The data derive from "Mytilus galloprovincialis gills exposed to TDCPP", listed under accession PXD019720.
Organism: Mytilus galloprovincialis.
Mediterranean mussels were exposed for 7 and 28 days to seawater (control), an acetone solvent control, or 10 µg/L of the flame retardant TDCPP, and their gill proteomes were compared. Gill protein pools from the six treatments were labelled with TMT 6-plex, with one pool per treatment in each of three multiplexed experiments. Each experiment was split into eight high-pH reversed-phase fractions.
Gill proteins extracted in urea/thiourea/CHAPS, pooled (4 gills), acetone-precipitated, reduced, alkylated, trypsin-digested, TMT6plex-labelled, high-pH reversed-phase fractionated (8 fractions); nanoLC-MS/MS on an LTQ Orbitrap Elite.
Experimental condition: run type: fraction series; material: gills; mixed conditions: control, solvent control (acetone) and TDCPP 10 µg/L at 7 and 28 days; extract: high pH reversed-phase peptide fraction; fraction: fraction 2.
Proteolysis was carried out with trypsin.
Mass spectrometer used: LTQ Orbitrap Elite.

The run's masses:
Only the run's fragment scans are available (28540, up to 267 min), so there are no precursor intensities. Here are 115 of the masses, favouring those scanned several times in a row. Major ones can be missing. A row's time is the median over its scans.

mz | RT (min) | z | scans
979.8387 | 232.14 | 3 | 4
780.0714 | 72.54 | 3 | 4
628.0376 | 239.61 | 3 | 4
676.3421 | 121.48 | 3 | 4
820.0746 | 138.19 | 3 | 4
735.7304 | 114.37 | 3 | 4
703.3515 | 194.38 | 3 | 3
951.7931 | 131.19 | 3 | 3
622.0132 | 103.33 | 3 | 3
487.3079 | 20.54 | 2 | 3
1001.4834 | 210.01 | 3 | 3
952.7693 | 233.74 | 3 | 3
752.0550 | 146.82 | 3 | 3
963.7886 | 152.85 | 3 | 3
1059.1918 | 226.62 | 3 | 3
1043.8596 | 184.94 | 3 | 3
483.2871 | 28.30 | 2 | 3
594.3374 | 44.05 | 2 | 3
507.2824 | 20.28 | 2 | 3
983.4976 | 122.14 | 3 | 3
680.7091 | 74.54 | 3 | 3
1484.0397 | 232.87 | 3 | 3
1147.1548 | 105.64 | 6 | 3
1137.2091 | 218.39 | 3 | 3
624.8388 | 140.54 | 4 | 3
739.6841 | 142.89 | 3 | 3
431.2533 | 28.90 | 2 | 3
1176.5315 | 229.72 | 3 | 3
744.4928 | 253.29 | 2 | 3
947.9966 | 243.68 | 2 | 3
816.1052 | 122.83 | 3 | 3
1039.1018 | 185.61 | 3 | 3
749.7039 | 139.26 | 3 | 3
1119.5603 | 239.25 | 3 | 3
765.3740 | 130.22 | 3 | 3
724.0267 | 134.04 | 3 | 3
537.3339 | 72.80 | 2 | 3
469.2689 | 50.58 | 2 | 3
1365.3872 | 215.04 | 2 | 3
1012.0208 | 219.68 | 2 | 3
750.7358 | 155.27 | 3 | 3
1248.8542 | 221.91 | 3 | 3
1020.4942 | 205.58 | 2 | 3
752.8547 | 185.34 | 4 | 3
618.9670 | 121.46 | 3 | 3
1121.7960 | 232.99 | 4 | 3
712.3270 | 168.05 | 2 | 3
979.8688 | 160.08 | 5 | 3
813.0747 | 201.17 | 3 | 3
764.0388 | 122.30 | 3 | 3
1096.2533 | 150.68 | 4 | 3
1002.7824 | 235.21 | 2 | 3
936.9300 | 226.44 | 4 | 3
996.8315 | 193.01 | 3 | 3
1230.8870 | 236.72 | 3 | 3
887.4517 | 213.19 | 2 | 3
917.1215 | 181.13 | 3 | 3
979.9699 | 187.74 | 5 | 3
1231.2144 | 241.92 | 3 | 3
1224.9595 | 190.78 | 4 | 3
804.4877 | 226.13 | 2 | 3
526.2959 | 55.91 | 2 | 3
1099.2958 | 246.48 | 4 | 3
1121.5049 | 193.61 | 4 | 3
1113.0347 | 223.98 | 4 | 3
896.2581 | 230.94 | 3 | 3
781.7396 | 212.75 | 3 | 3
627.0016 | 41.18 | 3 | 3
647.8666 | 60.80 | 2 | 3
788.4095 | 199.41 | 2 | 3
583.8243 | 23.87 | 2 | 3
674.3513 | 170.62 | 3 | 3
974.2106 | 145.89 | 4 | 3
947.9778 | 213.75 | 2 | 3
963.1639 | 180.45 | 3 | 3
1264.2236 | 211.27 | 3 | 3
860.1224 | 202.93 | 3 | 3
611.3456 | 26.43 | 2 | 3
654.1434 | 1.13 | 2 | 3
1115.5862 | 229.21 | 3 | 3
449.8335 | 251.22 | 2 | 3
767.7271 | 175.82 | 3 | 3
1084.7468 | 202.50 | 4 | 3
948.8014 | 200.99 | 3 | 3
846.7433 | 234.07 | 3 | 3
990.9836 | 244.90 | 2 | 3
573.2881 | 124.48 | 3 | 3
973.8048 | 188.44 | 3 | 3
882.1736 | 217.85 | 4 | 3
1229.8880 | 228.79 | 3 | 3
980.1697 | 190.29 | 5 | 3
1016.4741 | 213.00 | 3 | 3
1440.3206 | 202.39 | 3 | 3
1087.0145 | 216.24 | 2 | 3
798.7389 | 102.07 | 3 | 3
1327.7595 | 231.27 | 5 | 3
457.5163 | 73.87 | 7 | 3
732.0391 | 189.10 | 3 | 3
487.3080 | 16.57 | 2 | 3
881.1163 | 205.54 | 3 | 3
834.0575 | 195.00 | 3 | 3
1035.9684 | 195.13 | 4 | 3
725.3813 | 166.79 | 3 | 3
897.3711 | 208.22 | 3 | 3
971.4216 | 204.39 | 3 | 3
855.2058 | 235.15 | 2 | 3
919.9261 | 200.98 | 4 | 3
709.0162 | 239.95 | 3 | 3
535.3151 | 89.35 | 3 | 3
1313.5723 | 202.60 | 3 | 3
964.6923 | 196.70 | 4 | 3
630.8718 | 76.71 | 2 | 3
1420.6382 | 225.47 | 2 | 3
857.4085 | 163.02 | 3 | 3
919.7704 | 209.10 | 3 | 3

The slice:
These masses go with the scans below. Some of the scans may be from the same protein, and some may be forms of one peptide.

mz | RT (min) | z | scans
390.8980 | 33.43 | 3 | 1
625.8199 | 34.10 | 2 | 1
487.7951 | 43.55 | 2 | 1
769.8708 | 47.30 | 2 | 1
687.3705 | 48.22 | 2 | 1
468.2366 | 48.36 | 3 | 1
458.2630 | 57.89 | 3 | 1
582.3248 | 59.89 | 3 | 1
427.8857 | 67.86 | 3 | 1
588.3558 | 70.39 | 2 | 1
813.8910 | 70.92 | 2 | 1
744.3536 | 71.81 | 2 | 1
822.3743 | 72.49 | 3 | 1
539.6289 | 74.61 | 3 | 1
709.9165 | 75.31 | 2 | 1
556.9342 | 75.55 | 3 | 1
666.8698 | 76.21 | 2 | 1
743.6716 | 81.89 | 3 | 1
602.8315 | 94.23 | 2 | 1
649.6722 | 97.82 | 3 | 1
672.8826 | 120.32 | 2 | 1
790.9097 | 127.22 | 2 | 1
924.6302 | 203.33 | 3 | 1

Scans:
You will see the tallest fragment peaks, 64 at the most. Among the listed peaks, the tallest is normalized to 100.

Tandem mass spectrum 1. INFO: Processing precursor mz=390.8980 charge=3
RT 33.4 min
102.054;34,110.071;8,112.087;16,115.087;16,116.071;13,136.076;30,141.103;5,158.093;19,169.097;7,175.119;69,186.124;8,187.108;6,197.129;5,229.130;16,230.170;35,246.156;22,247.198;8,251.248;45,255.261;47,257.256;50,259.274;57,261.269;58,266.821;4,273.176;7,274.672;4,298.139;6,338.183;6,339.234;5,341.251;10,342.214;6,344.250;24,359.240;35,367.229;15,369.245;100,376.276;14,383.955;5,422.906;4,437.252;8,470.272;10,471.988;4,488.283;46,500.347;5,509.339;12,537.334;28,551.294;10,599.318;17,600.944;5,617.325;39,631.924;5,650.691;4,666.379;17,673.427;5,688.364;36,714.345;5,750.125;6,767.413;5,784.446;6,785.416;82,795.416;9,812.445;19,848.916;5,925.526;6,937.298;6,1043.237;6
Candidates, best first:
1) [TMT6plex]-RPAEELAR	0.99
Identified fragments:
y1	175.119
y2	246.156
y3	359.240
y4	488.283
y5	617.325
y6	688.364
y7	785.416
b5	812.445
b6	925.526
y1-NH3	158.093
y2-NH3	229.130
y3-NH3	342.214
y4-H2O	470.272
y5-H2O	599.318
b3-NH3	537.334
b4-NH3	666.379
b5-NH3	795.416
a5	784.446
internal-PAE	298.139
imm. E	102.054
imm. R-NH3	112.087
tag ion	230.170

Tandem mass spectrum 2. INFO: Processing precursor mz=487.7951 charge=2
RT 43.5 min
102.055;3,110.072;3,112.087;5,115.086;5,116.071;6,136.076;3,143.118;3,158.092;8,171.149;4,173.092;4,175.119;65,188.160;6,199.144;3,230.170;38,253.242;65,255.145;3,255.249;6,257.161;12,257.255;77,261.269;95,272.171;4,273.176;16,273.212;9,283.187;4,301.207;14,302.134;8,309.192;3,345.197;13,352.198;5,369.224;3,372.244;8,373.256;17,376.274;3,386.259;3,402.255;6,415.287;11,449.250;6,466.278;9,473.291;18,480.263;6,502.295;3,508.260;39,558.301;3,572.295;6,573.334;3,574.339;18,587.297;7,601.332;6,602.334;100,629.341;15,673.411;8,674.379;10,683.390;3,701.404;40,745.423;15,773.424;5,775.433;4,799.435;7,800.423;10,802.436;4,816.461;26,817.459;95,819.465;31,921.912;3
Candidates, best first:
1) [TMT6plex]-ATAEVVR	0.98
Identified fragments:
y1	175.119
y3	373.256
y4	502.295
y5	573.334
y6	674.379
b1	301.207
b2	402.255
b3	473.291
b4	602.334
b5	701.404
y1-NH3	158.092
y2-NH3	257.161
b5-H2O	683.390
a1	273.212
a4	574.339
a5	673.411
internal-TAE	302.134
imm. E	102.055
imm. R-NH3	112.087
tag ion	230.170

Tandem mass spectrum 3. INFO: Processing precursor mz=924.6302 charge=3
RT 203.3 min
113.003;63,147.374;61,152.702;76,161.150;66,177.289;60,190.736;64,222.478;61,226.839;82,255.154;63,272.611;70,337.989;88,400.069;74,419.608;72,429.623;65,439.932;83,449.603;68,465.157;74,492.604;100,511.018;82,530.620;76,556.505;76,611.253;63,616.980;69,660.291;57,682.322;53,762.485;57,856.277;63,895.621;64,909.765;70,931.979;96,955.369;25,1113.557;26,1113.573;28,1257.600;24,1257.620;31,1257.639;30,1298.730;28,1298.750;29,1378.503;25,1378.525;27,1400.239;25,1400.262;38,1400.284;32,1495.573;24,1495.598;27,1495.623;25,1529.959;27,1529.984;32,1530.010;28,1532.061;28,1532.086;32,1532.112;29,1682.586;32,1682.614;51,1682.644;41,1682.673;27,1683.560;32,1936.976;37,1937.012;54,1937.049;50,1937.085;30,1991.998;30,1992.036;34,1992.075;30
Candidates, best first: no reliable match

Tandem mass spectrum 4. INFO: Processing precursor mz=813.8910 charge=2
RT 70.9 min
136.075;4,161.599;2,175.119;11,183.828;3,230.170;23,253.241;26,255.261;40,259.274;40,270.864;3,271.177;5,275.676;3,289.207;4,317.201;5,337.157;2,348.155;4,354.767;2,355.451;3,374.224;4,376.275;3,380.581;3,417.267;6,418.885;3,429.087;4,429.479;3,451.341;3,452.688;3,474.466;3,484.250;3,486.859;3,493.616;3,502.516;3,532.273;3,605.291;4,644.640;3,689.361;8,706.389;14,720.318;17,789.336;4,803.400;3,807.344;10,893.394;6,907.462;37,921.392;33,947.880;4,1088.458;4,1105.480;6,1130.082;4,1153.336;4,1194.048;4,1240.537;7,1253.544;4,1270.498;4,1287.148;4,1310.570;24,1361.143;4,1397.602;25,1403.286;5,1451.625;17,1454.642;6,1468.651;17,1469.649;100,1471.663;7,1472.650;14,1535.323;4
Candidates, best first:
1) [TMT6plex]-SGAC[Carbamidomethyl]DSNPSYALR	0.99
Identified fragments:
y1	175.119
y6	706.389
y8	907.462
y11	1253.544
y12	1310.570
b1	317.201
b2	374.224
b4	605.291
b5	720.318
b6	807.344
b7	921.392
b9	1105.480
y2-NH3	271.177
y6-NH3	689.361
y7-NH3	803.400
b6-H2O	789.336
b9-NH3	1088.458
a1	289.207
a3	417.267
a7	893.394
internal-PSY	348.155
internal-PSYAL	532.273
imm. Y	136.075
tag ion	230.170

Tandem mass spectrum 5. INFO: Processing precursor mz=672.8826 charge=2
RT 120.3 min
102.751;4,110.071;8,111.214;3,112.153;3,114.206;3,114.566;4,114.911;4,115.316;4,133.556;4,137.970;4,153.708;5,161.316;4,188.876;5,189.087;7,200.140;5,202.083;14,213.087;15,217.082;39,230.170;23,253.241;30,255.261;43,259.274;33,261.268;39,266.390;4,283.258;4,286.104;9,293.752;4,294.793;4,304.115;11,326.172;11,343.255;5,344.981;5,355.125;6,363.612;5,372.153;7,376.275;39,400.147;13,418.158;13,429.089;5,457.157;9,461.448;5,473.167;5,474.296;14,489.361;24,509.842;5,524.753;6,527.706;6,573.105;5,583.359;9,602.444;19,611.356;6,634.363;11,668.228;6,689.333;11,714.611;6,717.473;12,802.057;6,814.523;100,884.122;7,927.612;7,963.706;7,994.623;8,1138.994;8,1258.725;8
Candidates, best first:
1) TDSNIPDLIK[TMT6plex]	0.99
Identified fragments:
y1	376.275
y2	489.361
y3	602.444
y4	717.473
y5	814.523
y6	927.612
b2	217.082
b3	304.115
b4	418.158
b3-H2O	286.104
b4-H2O	400.147
a2	189.087
internal-IPD	326.172
tag ion	230.170

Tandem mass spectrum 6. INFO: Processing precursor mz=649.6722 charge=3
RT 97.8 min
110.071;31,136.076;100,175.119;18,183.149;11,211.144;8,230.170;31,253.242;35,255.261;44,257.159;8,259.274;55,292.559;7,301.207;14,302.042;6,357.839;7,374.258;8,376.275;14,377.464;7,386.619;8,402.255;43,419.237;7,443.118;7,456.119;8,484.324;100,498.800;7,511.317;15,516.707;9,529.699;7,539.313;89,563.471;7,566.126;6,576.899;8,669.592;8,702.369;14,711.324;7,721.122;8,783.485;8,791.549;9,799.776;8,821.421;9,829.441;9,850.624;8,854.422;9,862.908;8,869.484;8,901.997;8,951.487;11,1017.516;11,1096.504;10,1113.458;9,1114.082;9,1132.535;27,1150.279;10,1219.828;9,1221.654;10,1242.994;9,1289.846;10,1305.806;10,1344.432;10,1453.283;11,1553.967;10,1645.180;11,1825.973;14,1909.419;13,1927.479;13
Candidates, best first:
1) [TMT6plex]-ATHYLDTSTEDPIVR	0.99
Identified fragments:
y1	175.119
y4	484.324
y7	829.441
y9	1017.516
b1	301.207
b2	402.255
b3	539.313
b4	702.369
y2-NH3	257.159
a2	374.258
a3	511.317
internal-PI-CO	183.149
internal-PI	211.144
imm. H	110.071
imm. Y	136.076
tag ion	230.170

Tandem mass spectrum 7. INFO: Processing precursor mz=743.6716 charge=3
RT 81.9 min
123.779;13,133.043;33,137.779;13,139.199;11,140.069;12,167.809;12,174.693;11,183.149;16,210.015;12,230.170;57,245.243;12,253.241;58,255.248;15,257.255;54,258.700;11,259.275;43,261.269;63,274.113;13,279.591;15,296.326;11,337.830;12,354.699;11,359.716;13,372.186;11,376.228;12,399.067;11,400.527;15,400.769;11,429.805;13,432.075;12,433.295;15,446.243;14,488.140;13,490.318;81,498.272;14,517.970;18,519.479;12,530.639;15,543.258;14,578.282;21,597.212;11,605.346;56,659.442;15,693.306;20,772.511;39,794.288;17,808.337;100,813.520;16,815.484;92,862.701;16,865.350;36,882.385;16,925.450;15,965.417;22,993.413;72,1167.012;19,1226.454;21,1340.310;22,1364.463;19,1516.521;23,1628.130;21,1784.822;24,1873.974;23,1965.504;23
Candidates, best first:
1) [TMT6plex]-SEC[Carbamidomethyl]SDGQTC[Carbamidomethyl]C[Carbamidomethyl]PLDGGK[TMT6plex]	0.99
Identified fragments:
y2	433.295
y3	490.318
y4	605.346
y5^2	359.716
y6	815.484
b2	446.243
b4	693.306
b5	808.337
b6	865.350
b7	993.413
a3	578.282
a7	965.417
imm. C(cam)	133.043
tag ion	230.170

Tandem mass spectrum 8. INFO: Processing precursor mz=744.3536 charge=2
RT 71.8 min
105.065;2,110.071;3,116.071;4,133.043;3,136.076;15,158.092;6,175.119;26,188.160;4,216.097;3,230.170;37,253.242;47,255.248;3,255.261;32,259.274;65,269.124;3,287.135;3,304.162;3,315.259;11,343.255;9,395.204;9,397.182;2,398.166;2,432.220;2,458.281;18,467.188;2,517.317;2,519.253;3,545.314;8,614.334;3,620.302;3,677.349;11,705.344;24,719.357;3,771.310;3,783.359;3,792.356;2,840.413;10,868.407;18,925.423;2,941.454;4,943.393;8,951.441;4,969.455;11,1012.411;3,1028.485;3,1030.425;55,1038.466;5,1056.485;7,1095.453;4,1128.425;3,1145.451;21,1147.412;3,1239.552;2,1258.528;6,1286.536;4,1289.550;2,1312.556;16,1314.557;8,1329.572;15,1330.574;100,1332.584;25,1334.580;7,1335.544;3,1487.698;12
Candidates, best first:
1) [TMT6plex]-LDSC[Carbamidomethyl]YTSQER	0.99
Identified fragments:
y1	175.119
y2	304.162
y3	432.220
y4	519.253
y5	620.302
y6	783.359
y7	943.393
y8	1030.425
y9	1145.451
b1	343.255
b2	458.281
b3	545.314
b4	705.344
b5	868.407
b6	969.455
b7	1056.485
y1-NH3	158.092
y2-NH3	287.135
y8-H2O	1012.411
y9-NH3	1128.425
b6-H2O	951.441
a1	315.259
a3	517.317
a4	677.349
a5	840.413
a6	941.454
precursor	1487.698
imm. C(cam)	133.043
imm. Y	136.076
tag ion	230.170

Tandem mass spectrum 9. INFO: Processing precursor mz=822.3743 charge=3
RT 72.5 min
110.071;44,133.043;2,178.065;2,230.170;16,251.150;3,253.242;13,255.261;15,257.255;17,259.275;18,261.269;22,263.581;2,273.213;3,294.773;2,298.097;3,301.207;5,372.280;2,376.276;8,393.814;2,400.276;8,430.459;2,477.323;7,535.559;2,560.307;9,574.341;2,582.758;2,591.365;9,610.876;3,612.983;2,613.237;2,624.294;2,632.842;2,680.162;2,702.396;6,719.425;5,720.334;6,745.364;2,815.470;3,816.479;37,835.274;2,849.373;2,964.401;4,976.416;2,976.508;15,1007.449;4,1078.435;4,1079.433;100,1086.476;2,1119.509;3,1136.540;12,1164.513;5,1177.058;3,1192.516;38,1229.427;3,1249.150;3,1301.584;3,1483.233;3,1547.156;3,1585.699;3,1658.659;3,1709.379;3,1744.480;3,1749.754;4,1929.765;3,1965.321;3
Candidates, best first:
1) [TMT6plex]-AVC[Carbamidomethyl]C[Carbamidomethyl]EDDLHC[Carbamidomethyl]C[Carbamidomethyl]PQNTK[TMT6plex]	0.99
Identified fragments:
y1	376.276
y2	477.323
y3	591.365
y4	719.425
y5	816.479
y6	976.508
y7	1136.540
b1	301.207
b2	400.276
b3	560.307
b4	720.334
b5	849.373
b6	964.401
b7	1079.433
b8	1192.516
y3-NH3	574.341
y4-NH3	702.396
y7-NH3	1119.509
a1	273.213
a2	372.280
internal-LH	251.150
internal-HC[Carbamidomethyl]	298.097
imm. H	110.071
imm. C(cam)	133.043
tag ion	230.170

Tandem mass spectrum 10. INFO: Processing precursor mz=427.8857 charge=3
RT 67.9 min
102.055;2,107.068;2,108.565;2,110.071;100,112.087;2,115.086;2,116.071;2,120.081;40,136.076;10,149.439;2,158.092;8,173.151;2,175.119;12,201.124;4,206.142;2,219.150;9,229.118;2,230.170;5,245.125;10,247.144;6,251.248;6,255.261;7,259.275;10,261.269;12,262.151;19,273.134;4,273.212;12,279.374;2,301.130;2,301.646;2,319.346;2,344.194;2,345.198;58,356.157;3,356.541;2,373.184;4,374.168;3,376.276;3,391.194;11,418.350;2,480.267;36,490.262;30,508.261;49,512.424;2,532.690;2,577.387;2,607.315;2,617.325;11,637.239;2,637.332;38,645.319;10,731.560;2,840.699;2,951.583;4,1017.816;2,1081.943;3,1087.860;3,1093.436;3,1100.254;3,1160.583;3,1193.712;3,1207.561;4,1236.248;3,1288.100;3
Candidates, best first:
1) [TMT6plex]-DYHFVESR	0.99
Identified fragments:
y1	175.119
y2	262.151
y3	391.194
y4	490.262
y5	637.332
b1	345.198
b2	508.261
b3	645.319
y1-NH3	158.092
y2-NH3	245.125
y3-H2O	373.184
y3-NH3	374.168
a2	480.267
a3	617.325
internal-VE-CO	201.124
internal-FV-CO	219.150
internal-VE	229.118
internal-FV	247.144
internal-YH-CO	273.134
internal-YH	301.130
imm. E	102.055
imm. H	110.071
imm. R-NH3	112.087
imm. F	120.081
imm. Y	136.076
tag ion	230.170

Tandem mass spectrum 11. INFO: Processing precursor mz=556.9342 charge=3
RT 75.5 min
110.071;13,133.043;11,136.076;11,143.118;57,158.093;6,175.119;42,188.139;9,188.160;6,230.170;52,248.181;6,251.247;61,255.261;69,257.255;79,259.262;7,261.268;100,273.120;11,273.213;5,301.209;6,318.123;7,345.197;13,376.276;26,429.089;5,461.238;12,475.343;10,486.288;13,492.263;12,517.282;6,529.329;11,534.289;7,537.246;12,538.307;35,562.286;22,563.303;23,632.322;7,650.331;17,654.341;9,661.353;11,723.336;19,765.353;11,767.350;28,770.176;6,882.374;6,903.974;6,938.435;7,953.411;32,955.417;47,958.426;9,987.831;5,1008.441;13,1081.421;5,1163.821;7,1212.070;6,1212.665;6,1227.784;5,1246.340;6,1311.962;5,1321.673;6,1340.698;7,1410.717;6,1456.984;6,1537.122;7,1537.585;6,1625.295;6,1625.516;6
Candidates, best first:
1) [TMT6plex]-AC[Carbamidomethyl]TVNEDITTC[Carbamidomethyl]R	0.99
Identified fragments:
y1	175.119
y4	537.246
y5	650.331
y6	765.353
y8	1008.441
b1	301.209
b2	461.238
b3	562.286
b4	661.353
y1-NH3	158.093
y2-NH3	318.123
y5-H2O	632.322
a1	273.213
a3	534.289
imm. C(cam)	133.043
tag ion	230.170

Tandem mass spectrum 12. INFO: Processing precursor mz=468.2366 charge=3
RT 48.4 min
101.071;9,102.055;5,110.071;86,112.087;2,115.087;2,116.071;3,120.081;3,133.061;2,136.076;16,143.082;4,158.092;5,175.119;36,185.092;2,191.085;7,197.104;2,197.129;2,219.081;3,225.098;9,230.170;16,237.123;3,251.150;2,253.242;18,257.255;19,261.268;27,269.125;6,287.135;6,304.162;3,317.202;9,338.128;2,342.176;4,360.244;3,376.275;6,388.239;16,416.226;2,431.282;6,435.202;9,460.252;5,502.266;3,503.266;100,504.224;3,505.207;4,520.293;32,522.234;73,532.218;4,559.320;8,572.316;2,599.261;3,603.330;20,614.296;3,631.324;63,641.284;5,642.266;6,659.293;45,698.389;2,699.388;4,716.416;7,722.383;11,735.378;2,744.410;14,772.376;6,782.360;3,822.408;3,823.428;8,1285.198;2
Candidates, best first:
1) [TMT6plex]-SADQLHSMER	0.99
Identified fragments:
y1	175.119
y2	304.162
y3	435.202
y4	522.234
y5	659.293
y6	772.376
b1	317.202
b2	388.239
b3	503.266
b4	631.324
b5	744.410
y1-NH3	158.092
y2-NH3	287.135
y4-H2O	504.224
y4-NH3	505.207
y5-H2O	641.284
y5-NH3	642.266
b4-NH3	614.296
a2	360.244
a4	603.330
a5	716.416
internal-SM-CO	191.085
internal-HS-CO	197.104
internal-SM	219.081
internal-HS	225.098
internal-LH	251.150
imm. Q	101.071
imm. E	102.055
imm. H	110.071
imm. R-NH3	112.087
tag ion	230.170

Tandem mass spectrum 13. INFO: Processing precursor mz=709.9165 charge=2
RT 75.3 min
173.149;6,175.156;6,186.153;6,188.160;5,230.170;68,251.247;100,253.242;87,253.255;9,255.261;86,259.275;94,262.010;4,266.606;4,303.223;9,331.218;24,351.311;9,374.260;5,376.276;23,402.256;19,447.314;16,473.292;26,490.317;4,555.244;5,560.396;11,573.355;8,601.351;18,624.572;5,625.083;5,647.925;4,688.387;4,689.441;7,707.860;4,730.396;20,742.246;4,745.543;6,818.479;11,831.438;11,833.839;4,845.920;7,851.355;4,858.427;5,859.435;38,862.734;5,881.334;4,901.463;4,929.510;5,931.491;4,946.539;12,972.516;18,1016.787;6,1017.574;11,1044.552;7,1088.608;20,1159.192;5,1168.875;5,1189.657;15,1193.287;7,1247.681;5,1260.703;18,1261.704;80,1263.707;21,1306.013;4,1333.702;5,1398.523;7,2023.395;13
Candidates, best first:
1) [TMT6plex]-TAAQEELAK[TMT6plex]	0.99
Identified fragments:
y1	376.276
y2	447.314
y3	560.396
y4	689.441
y5	818.479
y6	946.539
y7	1017.574
y8	1088.608
b1	331.218
b2	402.256
b3	473.292
b4	601.351
b5	730.396
b6	859.435
b7	972.516
y6-NH3	929.510
a1	303.223
a2	374.260
a4	573.355
a6	831.438
tag ion	230.170

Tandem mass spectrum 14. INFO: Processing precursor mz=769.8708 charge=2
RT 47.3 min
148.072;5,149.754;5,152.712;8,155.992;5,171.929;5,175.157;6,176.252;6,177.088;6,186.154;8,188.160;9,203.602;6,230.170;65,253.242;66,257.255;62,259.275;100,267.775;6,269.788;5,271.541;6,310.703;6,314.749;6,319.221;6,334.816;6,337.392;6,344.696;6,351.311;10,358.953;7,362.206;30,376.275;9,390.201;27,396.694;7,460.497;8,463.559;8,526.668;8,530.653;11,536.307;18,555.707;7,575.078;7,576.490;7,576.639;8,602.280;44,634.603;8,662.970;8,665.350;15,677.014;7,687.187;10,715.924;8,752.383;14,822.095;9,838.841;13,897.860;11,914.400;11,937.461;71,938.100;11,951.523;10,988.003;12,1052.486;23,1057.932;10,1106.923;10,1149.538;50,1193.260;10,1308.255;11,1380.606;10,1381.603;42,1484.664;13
Candidates, best first:
1) [TMT6plex]-C[Carbamidomethyl]PDGQSEC[Carbamidomethyl]K[TMT6plex]	0.99
Identified fragments:
y1	376.275
y2	536.307
y3	665.350
y4	752.383
y6	937.461
y7	1052.486
y8	1149.538
b1	390.201
b3	602.280
a1	362.206
tag ion	230.170

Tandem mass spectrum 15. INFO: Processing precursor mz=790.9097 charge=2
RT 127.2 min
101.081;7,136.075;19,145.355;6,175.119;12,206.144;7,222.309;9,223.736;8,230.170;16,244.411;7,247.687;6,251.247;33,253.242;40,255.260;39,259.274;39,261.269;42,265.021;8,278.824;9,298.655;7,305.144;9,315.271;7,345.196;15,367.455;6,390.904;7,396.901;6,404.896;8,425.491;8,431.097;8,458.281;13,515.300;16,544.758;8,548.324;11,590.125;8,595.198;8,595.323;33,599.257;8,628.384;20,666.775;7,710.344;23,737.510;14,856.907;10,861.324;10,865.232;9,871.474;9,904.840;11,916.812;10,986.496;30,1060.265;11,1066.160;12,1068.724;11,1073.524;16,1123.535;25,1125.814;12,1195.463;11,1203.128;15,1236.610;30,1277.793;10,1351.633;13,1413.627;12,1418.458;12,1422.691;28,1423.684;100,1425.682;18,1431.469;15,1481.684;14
Candidates, best first:
1) [TMT6plex]-DLGLQDDSLYGR	0.99
Identified fragments:
y1	175.119
y5	595.323
y6	710.344
y10	1123.535
y11	1236.610
b1	345.196
b2	458.281
b3	515.300
b4	628.384
b6	871.474
b7	986.496
b8	1073.524
imm. Y	136.075
tag ion	230.170

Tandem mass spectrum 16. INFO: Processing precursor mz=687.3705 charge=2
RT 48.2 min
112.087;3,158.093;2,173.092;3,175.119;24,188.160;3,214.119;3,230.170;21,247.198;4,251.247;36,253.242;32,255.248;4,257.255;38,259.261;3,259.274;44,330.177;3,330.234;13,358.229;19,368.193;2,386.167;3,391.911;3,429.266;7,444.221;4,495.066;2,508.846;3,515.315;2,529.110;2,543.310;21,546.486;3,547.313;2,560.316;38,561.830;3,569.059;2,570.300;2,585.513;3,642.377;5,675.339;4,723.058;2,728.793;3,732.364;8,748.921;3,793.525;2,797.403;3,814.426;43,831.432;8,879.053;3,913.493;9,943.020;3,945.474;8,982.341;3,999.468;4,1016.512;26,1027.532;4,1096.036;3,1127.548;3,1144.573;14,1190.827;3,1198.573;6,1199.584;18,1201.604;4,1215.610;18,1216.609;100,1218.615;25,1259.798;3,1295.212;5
Candidates, best first:
1) [TMT6plex]-QANVGDVNTAR	0.99
Identified fragments:
y1	175.119
y5	560.316
y6	675.339
y7	732.364
y8	831.432
y9	945.474
y10	1016.512
b1	358.229
b2	429.266
b3	543.310
b4	642.377
b6	814.426
b7	913.493
b8	1027.532
y1-NH3	158.093
y3-NH3	330.177
y4-NH3	444.221
b6-NH3	797.403
a1	330.234
a3	515.315
internal-NVGD	386.167
imm. R-NH3	112.087
tag ion	230.170

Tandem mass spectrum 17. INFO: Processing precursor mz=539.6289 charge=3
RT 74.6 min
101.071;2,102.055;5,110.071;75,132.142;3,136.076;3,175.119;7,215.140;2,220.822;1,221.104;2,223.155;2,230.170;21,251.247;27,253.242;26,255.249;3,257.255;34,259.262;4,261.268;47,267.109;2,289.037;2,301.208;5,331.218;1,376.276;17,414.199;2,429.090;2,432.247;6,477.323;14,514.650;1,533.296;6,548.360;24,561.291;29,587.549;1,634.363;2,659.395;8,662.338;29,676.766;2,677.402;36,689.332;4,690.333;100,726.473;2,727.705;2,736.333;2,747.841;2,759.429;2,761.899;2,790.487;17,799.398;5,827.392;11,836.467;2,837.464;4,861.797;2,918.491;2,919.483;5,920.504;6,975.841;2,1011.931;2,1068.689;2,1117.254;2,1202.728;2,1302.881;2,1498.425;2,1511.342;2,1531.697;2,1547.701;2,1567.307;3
Candidates, best first:
1) [TMT6plex]-AMEEHLEATK[TMT6plex]	0.99
Identified fragments:
y1	376.276
y2	477.323
y3	548.360
y4	677.402
y5	790.487
b1	301.208
b2	432.247
b3	561.291
b4	690.333
b5	827.392
b5^2	414.199
y4-H2O	659.395
a3	533.296
a4	662.338
a5	799.398
internal-EH	267.109
imm. E	102.055
imm. H	110.071
tag ion	230.170

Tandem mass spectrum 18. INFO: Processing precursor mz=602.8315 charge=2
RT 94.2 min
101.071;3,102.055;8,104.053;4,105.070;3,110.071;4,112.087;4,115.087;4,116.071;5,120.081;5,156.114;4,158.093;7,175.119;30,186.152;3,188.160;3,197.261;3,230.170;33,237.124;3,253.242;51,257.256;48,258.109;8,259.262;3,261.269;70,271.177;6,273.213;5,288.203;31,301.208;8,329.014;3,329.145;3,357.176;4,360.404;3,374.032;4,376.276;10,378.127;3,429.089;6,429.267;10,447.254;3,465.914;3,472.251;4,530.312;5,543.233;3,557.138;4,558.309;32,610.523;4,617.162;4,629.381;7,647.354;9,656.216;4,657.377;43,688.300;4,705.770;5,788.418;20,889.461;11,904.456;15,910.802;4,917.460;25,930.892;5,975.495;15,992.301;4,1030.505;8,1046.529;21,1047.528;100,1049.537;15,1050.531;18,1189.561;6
Candidates, best first:
1) [TMT6plex]-AQEVMELR	0.99
Identified fragments:
y1	175.119
y2	288.203
y5	647.354
y7	904.456
b1	301.208
b2	429.267
b3	558.309
b4	657.377
b5	788.418
b6	917.460
y1-NH3	158.093
y2-NH3	271.177
a1	273.213
a3	530.312
a4	629.381
a6	889.461
internal-QEV	357.176
imm. Q	101.071
imm. E	102.055
imm. M	104.053
imm. R-NH3	112.087
tag ion	230.170

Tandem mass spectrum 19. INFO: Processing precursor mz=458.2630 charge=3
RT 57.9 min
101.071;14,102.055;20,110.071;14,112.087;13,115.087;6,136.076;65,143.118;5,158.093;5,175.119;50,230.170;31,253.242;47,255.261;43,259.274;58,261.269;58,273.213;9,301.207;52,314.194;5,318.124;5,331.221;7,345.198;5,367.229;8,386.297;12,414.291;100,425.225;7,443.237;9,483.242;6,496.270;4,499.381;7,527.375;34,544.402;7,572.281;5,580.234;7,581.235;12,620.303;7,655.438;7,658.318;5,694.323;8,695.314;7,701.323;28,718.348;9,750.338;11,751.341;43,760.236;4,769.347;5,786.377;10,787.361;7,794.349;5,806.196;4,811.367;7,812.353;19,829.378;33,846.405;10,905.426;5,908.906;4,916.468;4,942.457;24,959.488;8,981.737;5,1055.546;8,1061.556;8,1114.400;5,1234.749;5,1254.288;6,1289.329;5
Candidates, best first:
1) [TMT6plex]-ALLQEEERR	0.95
Identified fragments:
y1	175.119
y2	331.221
y5	718.348
y6	846.405
y7	959.488
b1	301.207
b2	414.291
b3	527.375
b4	655.438
y1-NH3	158.093
y2-NH3	314.194
y3-NH3	443.237
y4-NH3	572.281
y5-NH3	701.323
y6-NH3	829.378
y7-NH3	942.457
y8-NH3	1055.546
a1	273.213
a2	386.297
a3	499.381
imm. Q	101.071
imm. E	102.055
imm. R-NH3	112.087
tag ion	230.170

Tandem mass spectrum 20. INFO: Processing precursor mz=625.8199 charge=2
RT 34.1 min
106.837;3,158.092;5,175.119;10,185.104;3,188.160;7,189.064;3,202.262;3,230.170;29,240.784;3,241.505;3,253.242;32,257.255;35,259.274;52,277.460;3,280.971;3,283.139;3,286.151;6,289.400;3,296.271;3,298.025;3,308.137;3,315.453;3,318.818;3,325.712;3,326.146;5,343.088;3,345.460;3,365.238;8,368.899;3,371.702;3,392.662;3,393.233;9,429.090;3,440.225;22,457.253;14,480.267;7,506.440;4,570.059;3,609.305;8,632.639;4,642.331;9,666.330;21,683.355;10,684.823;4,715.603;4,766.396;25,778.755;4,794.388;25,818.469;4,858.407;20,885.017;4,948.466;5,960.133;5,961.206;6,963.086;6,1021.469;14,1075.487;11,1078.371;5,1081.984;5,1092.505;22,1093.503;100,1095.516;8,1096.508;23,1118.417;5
Candidates, best first:
1) [TMT6plex]-YSEGQPGQR	0.99
Identified fragments:
y1	175.119
y4	457.253
y6	642.331
y8	858.407
b1	393.233
b2	480.267
b3	609.305
b4	666.330
b5	794.388
b7	948.466
y1-NH3	158.092
y2-NH3	286.151
y4-NH3	440.225
a1	365.238
a5	766.396
internal-GQP	283.139
tag ion	230.170

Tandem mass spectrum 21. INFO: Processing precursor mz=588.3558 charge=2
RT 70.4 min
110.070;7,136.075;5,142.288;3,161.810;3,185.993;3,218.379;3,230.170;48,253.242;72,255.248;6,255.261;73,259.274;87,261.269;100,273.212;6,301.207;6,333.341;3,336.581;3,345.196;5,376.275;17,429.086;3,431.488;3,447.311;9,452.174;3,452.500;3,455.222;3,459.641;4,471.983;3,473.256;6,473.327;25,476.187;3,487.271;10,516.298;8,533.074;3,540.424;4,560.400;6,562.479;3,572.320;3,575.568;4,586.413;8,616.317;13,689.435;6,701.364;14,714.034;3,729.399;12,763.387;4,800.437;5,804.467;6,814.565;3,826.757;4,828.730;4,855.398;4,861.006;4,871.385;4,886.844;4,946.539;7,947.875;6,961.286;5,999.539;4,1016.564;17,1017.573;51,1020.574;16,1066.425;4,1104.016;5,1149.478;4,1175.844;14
Candidates, best first:
1) [TMT6plex]-AADEIAK[TMT6plex]	0.85
Identified fragments:
y1	376.275
y2	447.311
y3	560.400
y4	689.435
y5	804.467
b1	301.207
b3	487.271
b4	616.317
b5	729.399
b6	800.437
a1	273.212
tag ion	230.170

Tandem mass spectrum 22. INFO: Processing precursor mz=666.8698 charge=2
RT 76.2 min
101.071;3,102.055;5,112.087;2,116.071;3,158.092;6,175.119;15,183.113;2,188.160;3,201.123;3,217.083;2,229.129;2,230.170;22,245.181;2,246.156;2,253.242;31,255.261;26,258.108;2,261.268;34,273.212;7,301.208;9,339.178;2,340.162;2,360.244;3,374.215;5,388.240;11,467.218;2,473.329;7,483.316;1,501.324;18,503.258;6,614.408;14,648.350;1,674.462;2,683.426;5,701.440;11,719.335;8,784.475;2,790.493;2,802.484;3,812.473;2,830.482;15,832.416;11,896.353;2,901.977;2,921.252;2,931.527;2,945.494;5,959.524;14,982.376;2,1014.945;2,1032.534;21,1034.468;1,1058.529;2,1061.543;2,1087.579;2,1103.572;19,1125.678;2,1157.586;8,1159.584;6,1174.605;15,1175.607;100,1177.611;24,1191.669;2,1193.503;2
Candidates, best first:
1) [TMT6plex]-ASIISEEQAR	0.99
Identified fragments:
y1	175.119
y2	246.156
y3	374.215
y4	503.258
y6	719.335
y7	832.416
y8	945.494
y9	1032.534
b1	301.208
b2	388.240
b3	501.324
b4	614.408
b5	701.440
b6	830.482
b7	959.524
b8	1087.579
y1-NH3	158.092
y2-NH3	229.129
b3-H2O	483.316
b5-H2O	683.426
b6-H2O	812.473
a1	273.212
a2	360.244
a3	473.329
a6	802.484
a7	931.527
imm. Q	101.071
imm. E	102.055
imm. R-NH3	112.087
tag ion	230.170

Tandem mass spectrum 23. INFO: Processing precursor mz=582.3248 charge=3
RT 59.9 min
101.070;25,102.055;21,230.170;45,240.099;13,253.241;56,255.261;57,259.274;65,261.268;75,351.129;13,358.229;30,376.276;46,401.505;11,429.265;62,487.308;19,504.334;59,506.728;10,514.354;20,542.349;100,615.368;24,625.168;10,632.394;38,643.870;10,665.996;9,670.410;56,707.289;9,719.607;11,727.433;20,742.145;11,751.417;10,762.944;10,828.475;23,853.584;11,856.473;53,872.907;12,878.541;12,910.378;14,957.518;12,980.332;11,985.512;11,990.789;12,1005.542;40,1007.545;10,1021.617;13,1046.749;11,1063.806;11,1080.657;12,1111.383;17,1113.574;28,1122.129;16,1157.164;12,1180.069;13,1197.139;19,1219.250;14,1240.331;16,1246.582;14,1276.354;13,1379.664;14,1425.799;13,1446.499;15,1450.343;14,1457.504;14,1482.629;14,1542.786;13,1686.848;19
Candidates, best first:
1) [TMT6plex]-QALQGEEQQQK[TMT6plex]	0.99
Identified fragments:
y1	376.276
y2	504.334
y3	632.394
b1	358.229
b2	429.265
b3	542.349
b4	670.410
b5	727.433
b6	856.473
b7	985.512
b8	1113.574
y2-NH3	487.308
y3-NH3	615.368
a3	514.354
a6	828.475
a7	957.518
imm. Q	101.070
imm. E	102.055
tag ion	230.170

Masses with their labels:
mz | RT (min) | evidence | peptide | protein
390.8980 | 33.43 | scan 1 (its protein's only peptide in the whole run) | [TMT6plex]-RPAEELAR | Cilia- and flagella-associated protein 70 (A0A8B6DL90) (rests on one peptide)
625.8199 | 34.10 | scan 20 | [TMT6plex]-YSEGQPGQR | Glycine hydroxymethyltransferase (A0A8B6D5N5)
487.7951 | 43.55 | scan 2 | [TMT6plex]-ATAEVVR | Disks large protein 1 (A0A8B6ENN7)
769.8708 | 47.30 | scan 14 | [TMT6plex]-C[Carbamidomethyl]PDGQSEC[Carbamidomethyl]K[TMT6plex] | Granulins domain-containing protein (A0A8B6EV71)
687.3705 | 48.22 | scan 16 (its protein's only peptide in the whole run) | [TMT6plex]-QANVGDVNTAR | Diazepam-binding inhibitor (GABA receptor modulator, acyl-CoA-binding protein) (A0A8B6GG94) (rests on one peptide)
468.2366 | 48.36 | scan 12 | [TMT6plex]-SADQLHSMER | LTD domain-containing protein (A0A8B6BU95)
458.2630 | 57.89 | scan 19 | [TMT6plex]-ALLQEEERR | LTD domain-containing protein (A0A8B6BU95)
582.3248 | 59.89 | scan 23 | [TMT6plex]-QALQGEEQQQK[TMT6plex] | ODAD1 central coiled coil region domain-containing protein (A0A8B6CX54)
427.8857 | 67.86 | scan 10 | [TMT6plex]-DYHFVESR | Disks large protein 1 (A0A8B6ENN7)
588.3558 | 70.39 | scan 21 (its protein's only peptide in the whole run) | [TMT6plex]-AADEIAK[TMT6plex] | BSD domain-containing protein (A0A8B6GL98) (rests on one peptide)
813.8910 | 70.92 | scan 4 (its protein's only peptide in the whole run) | [TMT6plex]-SGAC[Carbamidomethyl]DSNPSYALR | Metalloendopeptidase (A0A8B6GRQ7) (rests on one peptide)
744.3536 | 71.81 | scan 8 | [TMT6plex]-LDSC[Carbamidomethyl]YTSQER | C-type lectin domain-containing protein (A0A8B6HL76)
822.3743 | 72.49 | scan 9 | [TMT6plex]-AVC[Carbamidomethyl]C[Carbamidomethyl]EDDLHC[Carbamidomethyl]C[Carbamidomethyl]PQNTK[TMT6plex] | a variant or close relative of Granulins domain-containing protein (A0A8B6EV71)
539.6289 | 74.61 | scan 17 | [TMT6plex]-AMEEHLEATK[TMT6plex] | mitogen-activated protein kinase kinase (A0A8B6CWY2)
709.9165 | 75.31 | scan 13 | [TMT6plex]-TAAQEELAK[TMT6plex] | ODAD1 central coiled coil region domain-containing protein (A0A8B6CX54)
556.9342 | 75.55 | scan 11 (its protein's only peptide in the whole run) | [TMT6plex]-AC[Carbamidomethyl]TVNEDITTC[Carbamidomethyl]R | MgC1q33 (rests on one peptide)
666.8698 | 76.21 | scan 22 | [TMT6plex]-ASIISEEQAR | Signal transducer and activator of transcription 5B (A0A8B6EWX1)
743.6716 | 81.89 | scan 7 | [TMT6plex]-SEC[Carbamidomethyl]SDGQTC[Carbamidomethyl]C[Carbamidomethyl]PLDGGK[TMT6plex] | Granulins domain-containing protein (A0A8B6EV71)
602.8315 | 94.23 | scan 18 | [TMT6plex]-AQEVMELR | Signal transducer and activator of transcription 5B (A0A8B6EWX1)
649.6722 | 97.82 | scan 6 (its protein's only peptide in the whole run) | [TMT6plex]-ATHYLDTSTEDPIVR | Cullin 3 (A0A8B6EPH2) (rests on one peptide)
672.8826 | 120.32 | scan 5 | TDSNIPDLIK[TMT6plex] | LTD domain-containing protein (A0A8B6BU95)
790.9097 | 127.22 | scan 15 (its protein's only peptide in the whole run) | [TMT6plex]-DLGLQDDSLYGR | Dynein heavy chain, axonemal (A0A8B6F8K2) (rests on one peptide)
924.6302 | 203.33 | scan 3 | unlabelled | -

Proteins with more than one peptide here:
- Scans 2 and 10: 2 peptides of Disks large protein 1 (MGAL_10B041582, A0A8B6ENN7). These scans cover residues 256-262 and 646-653 of its 791 residues.
- Scans 5, 12 and 19: 3 peptides of LTD domain-containing protein (MGAL_10B025541, A0A8B6BU95). These scans cover residues 234-243, 331-340 and 375-383 of its 881 residues.
- Scans 7, 9 and 14: 3 peptides of Granulins domain-containing protein (MGAL_10B073416, A0A8B6EV71) or of its close relatives.
- Scans 13 and 23: 2 peptides of ODAD1 central coiled coil region domain-containing protein (MGAL_10B011298, A0A8B6CX54). These scans cover residues 227-235 and 289-299 of its 566 residues.
- Scans 18 and 22: 2 peptides of Signal transducer and activator of transcription 5B (MGAL_10B092482, A0A8B6EWX1). These scans cover residues 324-331 and 480-489 of its 1598 residues.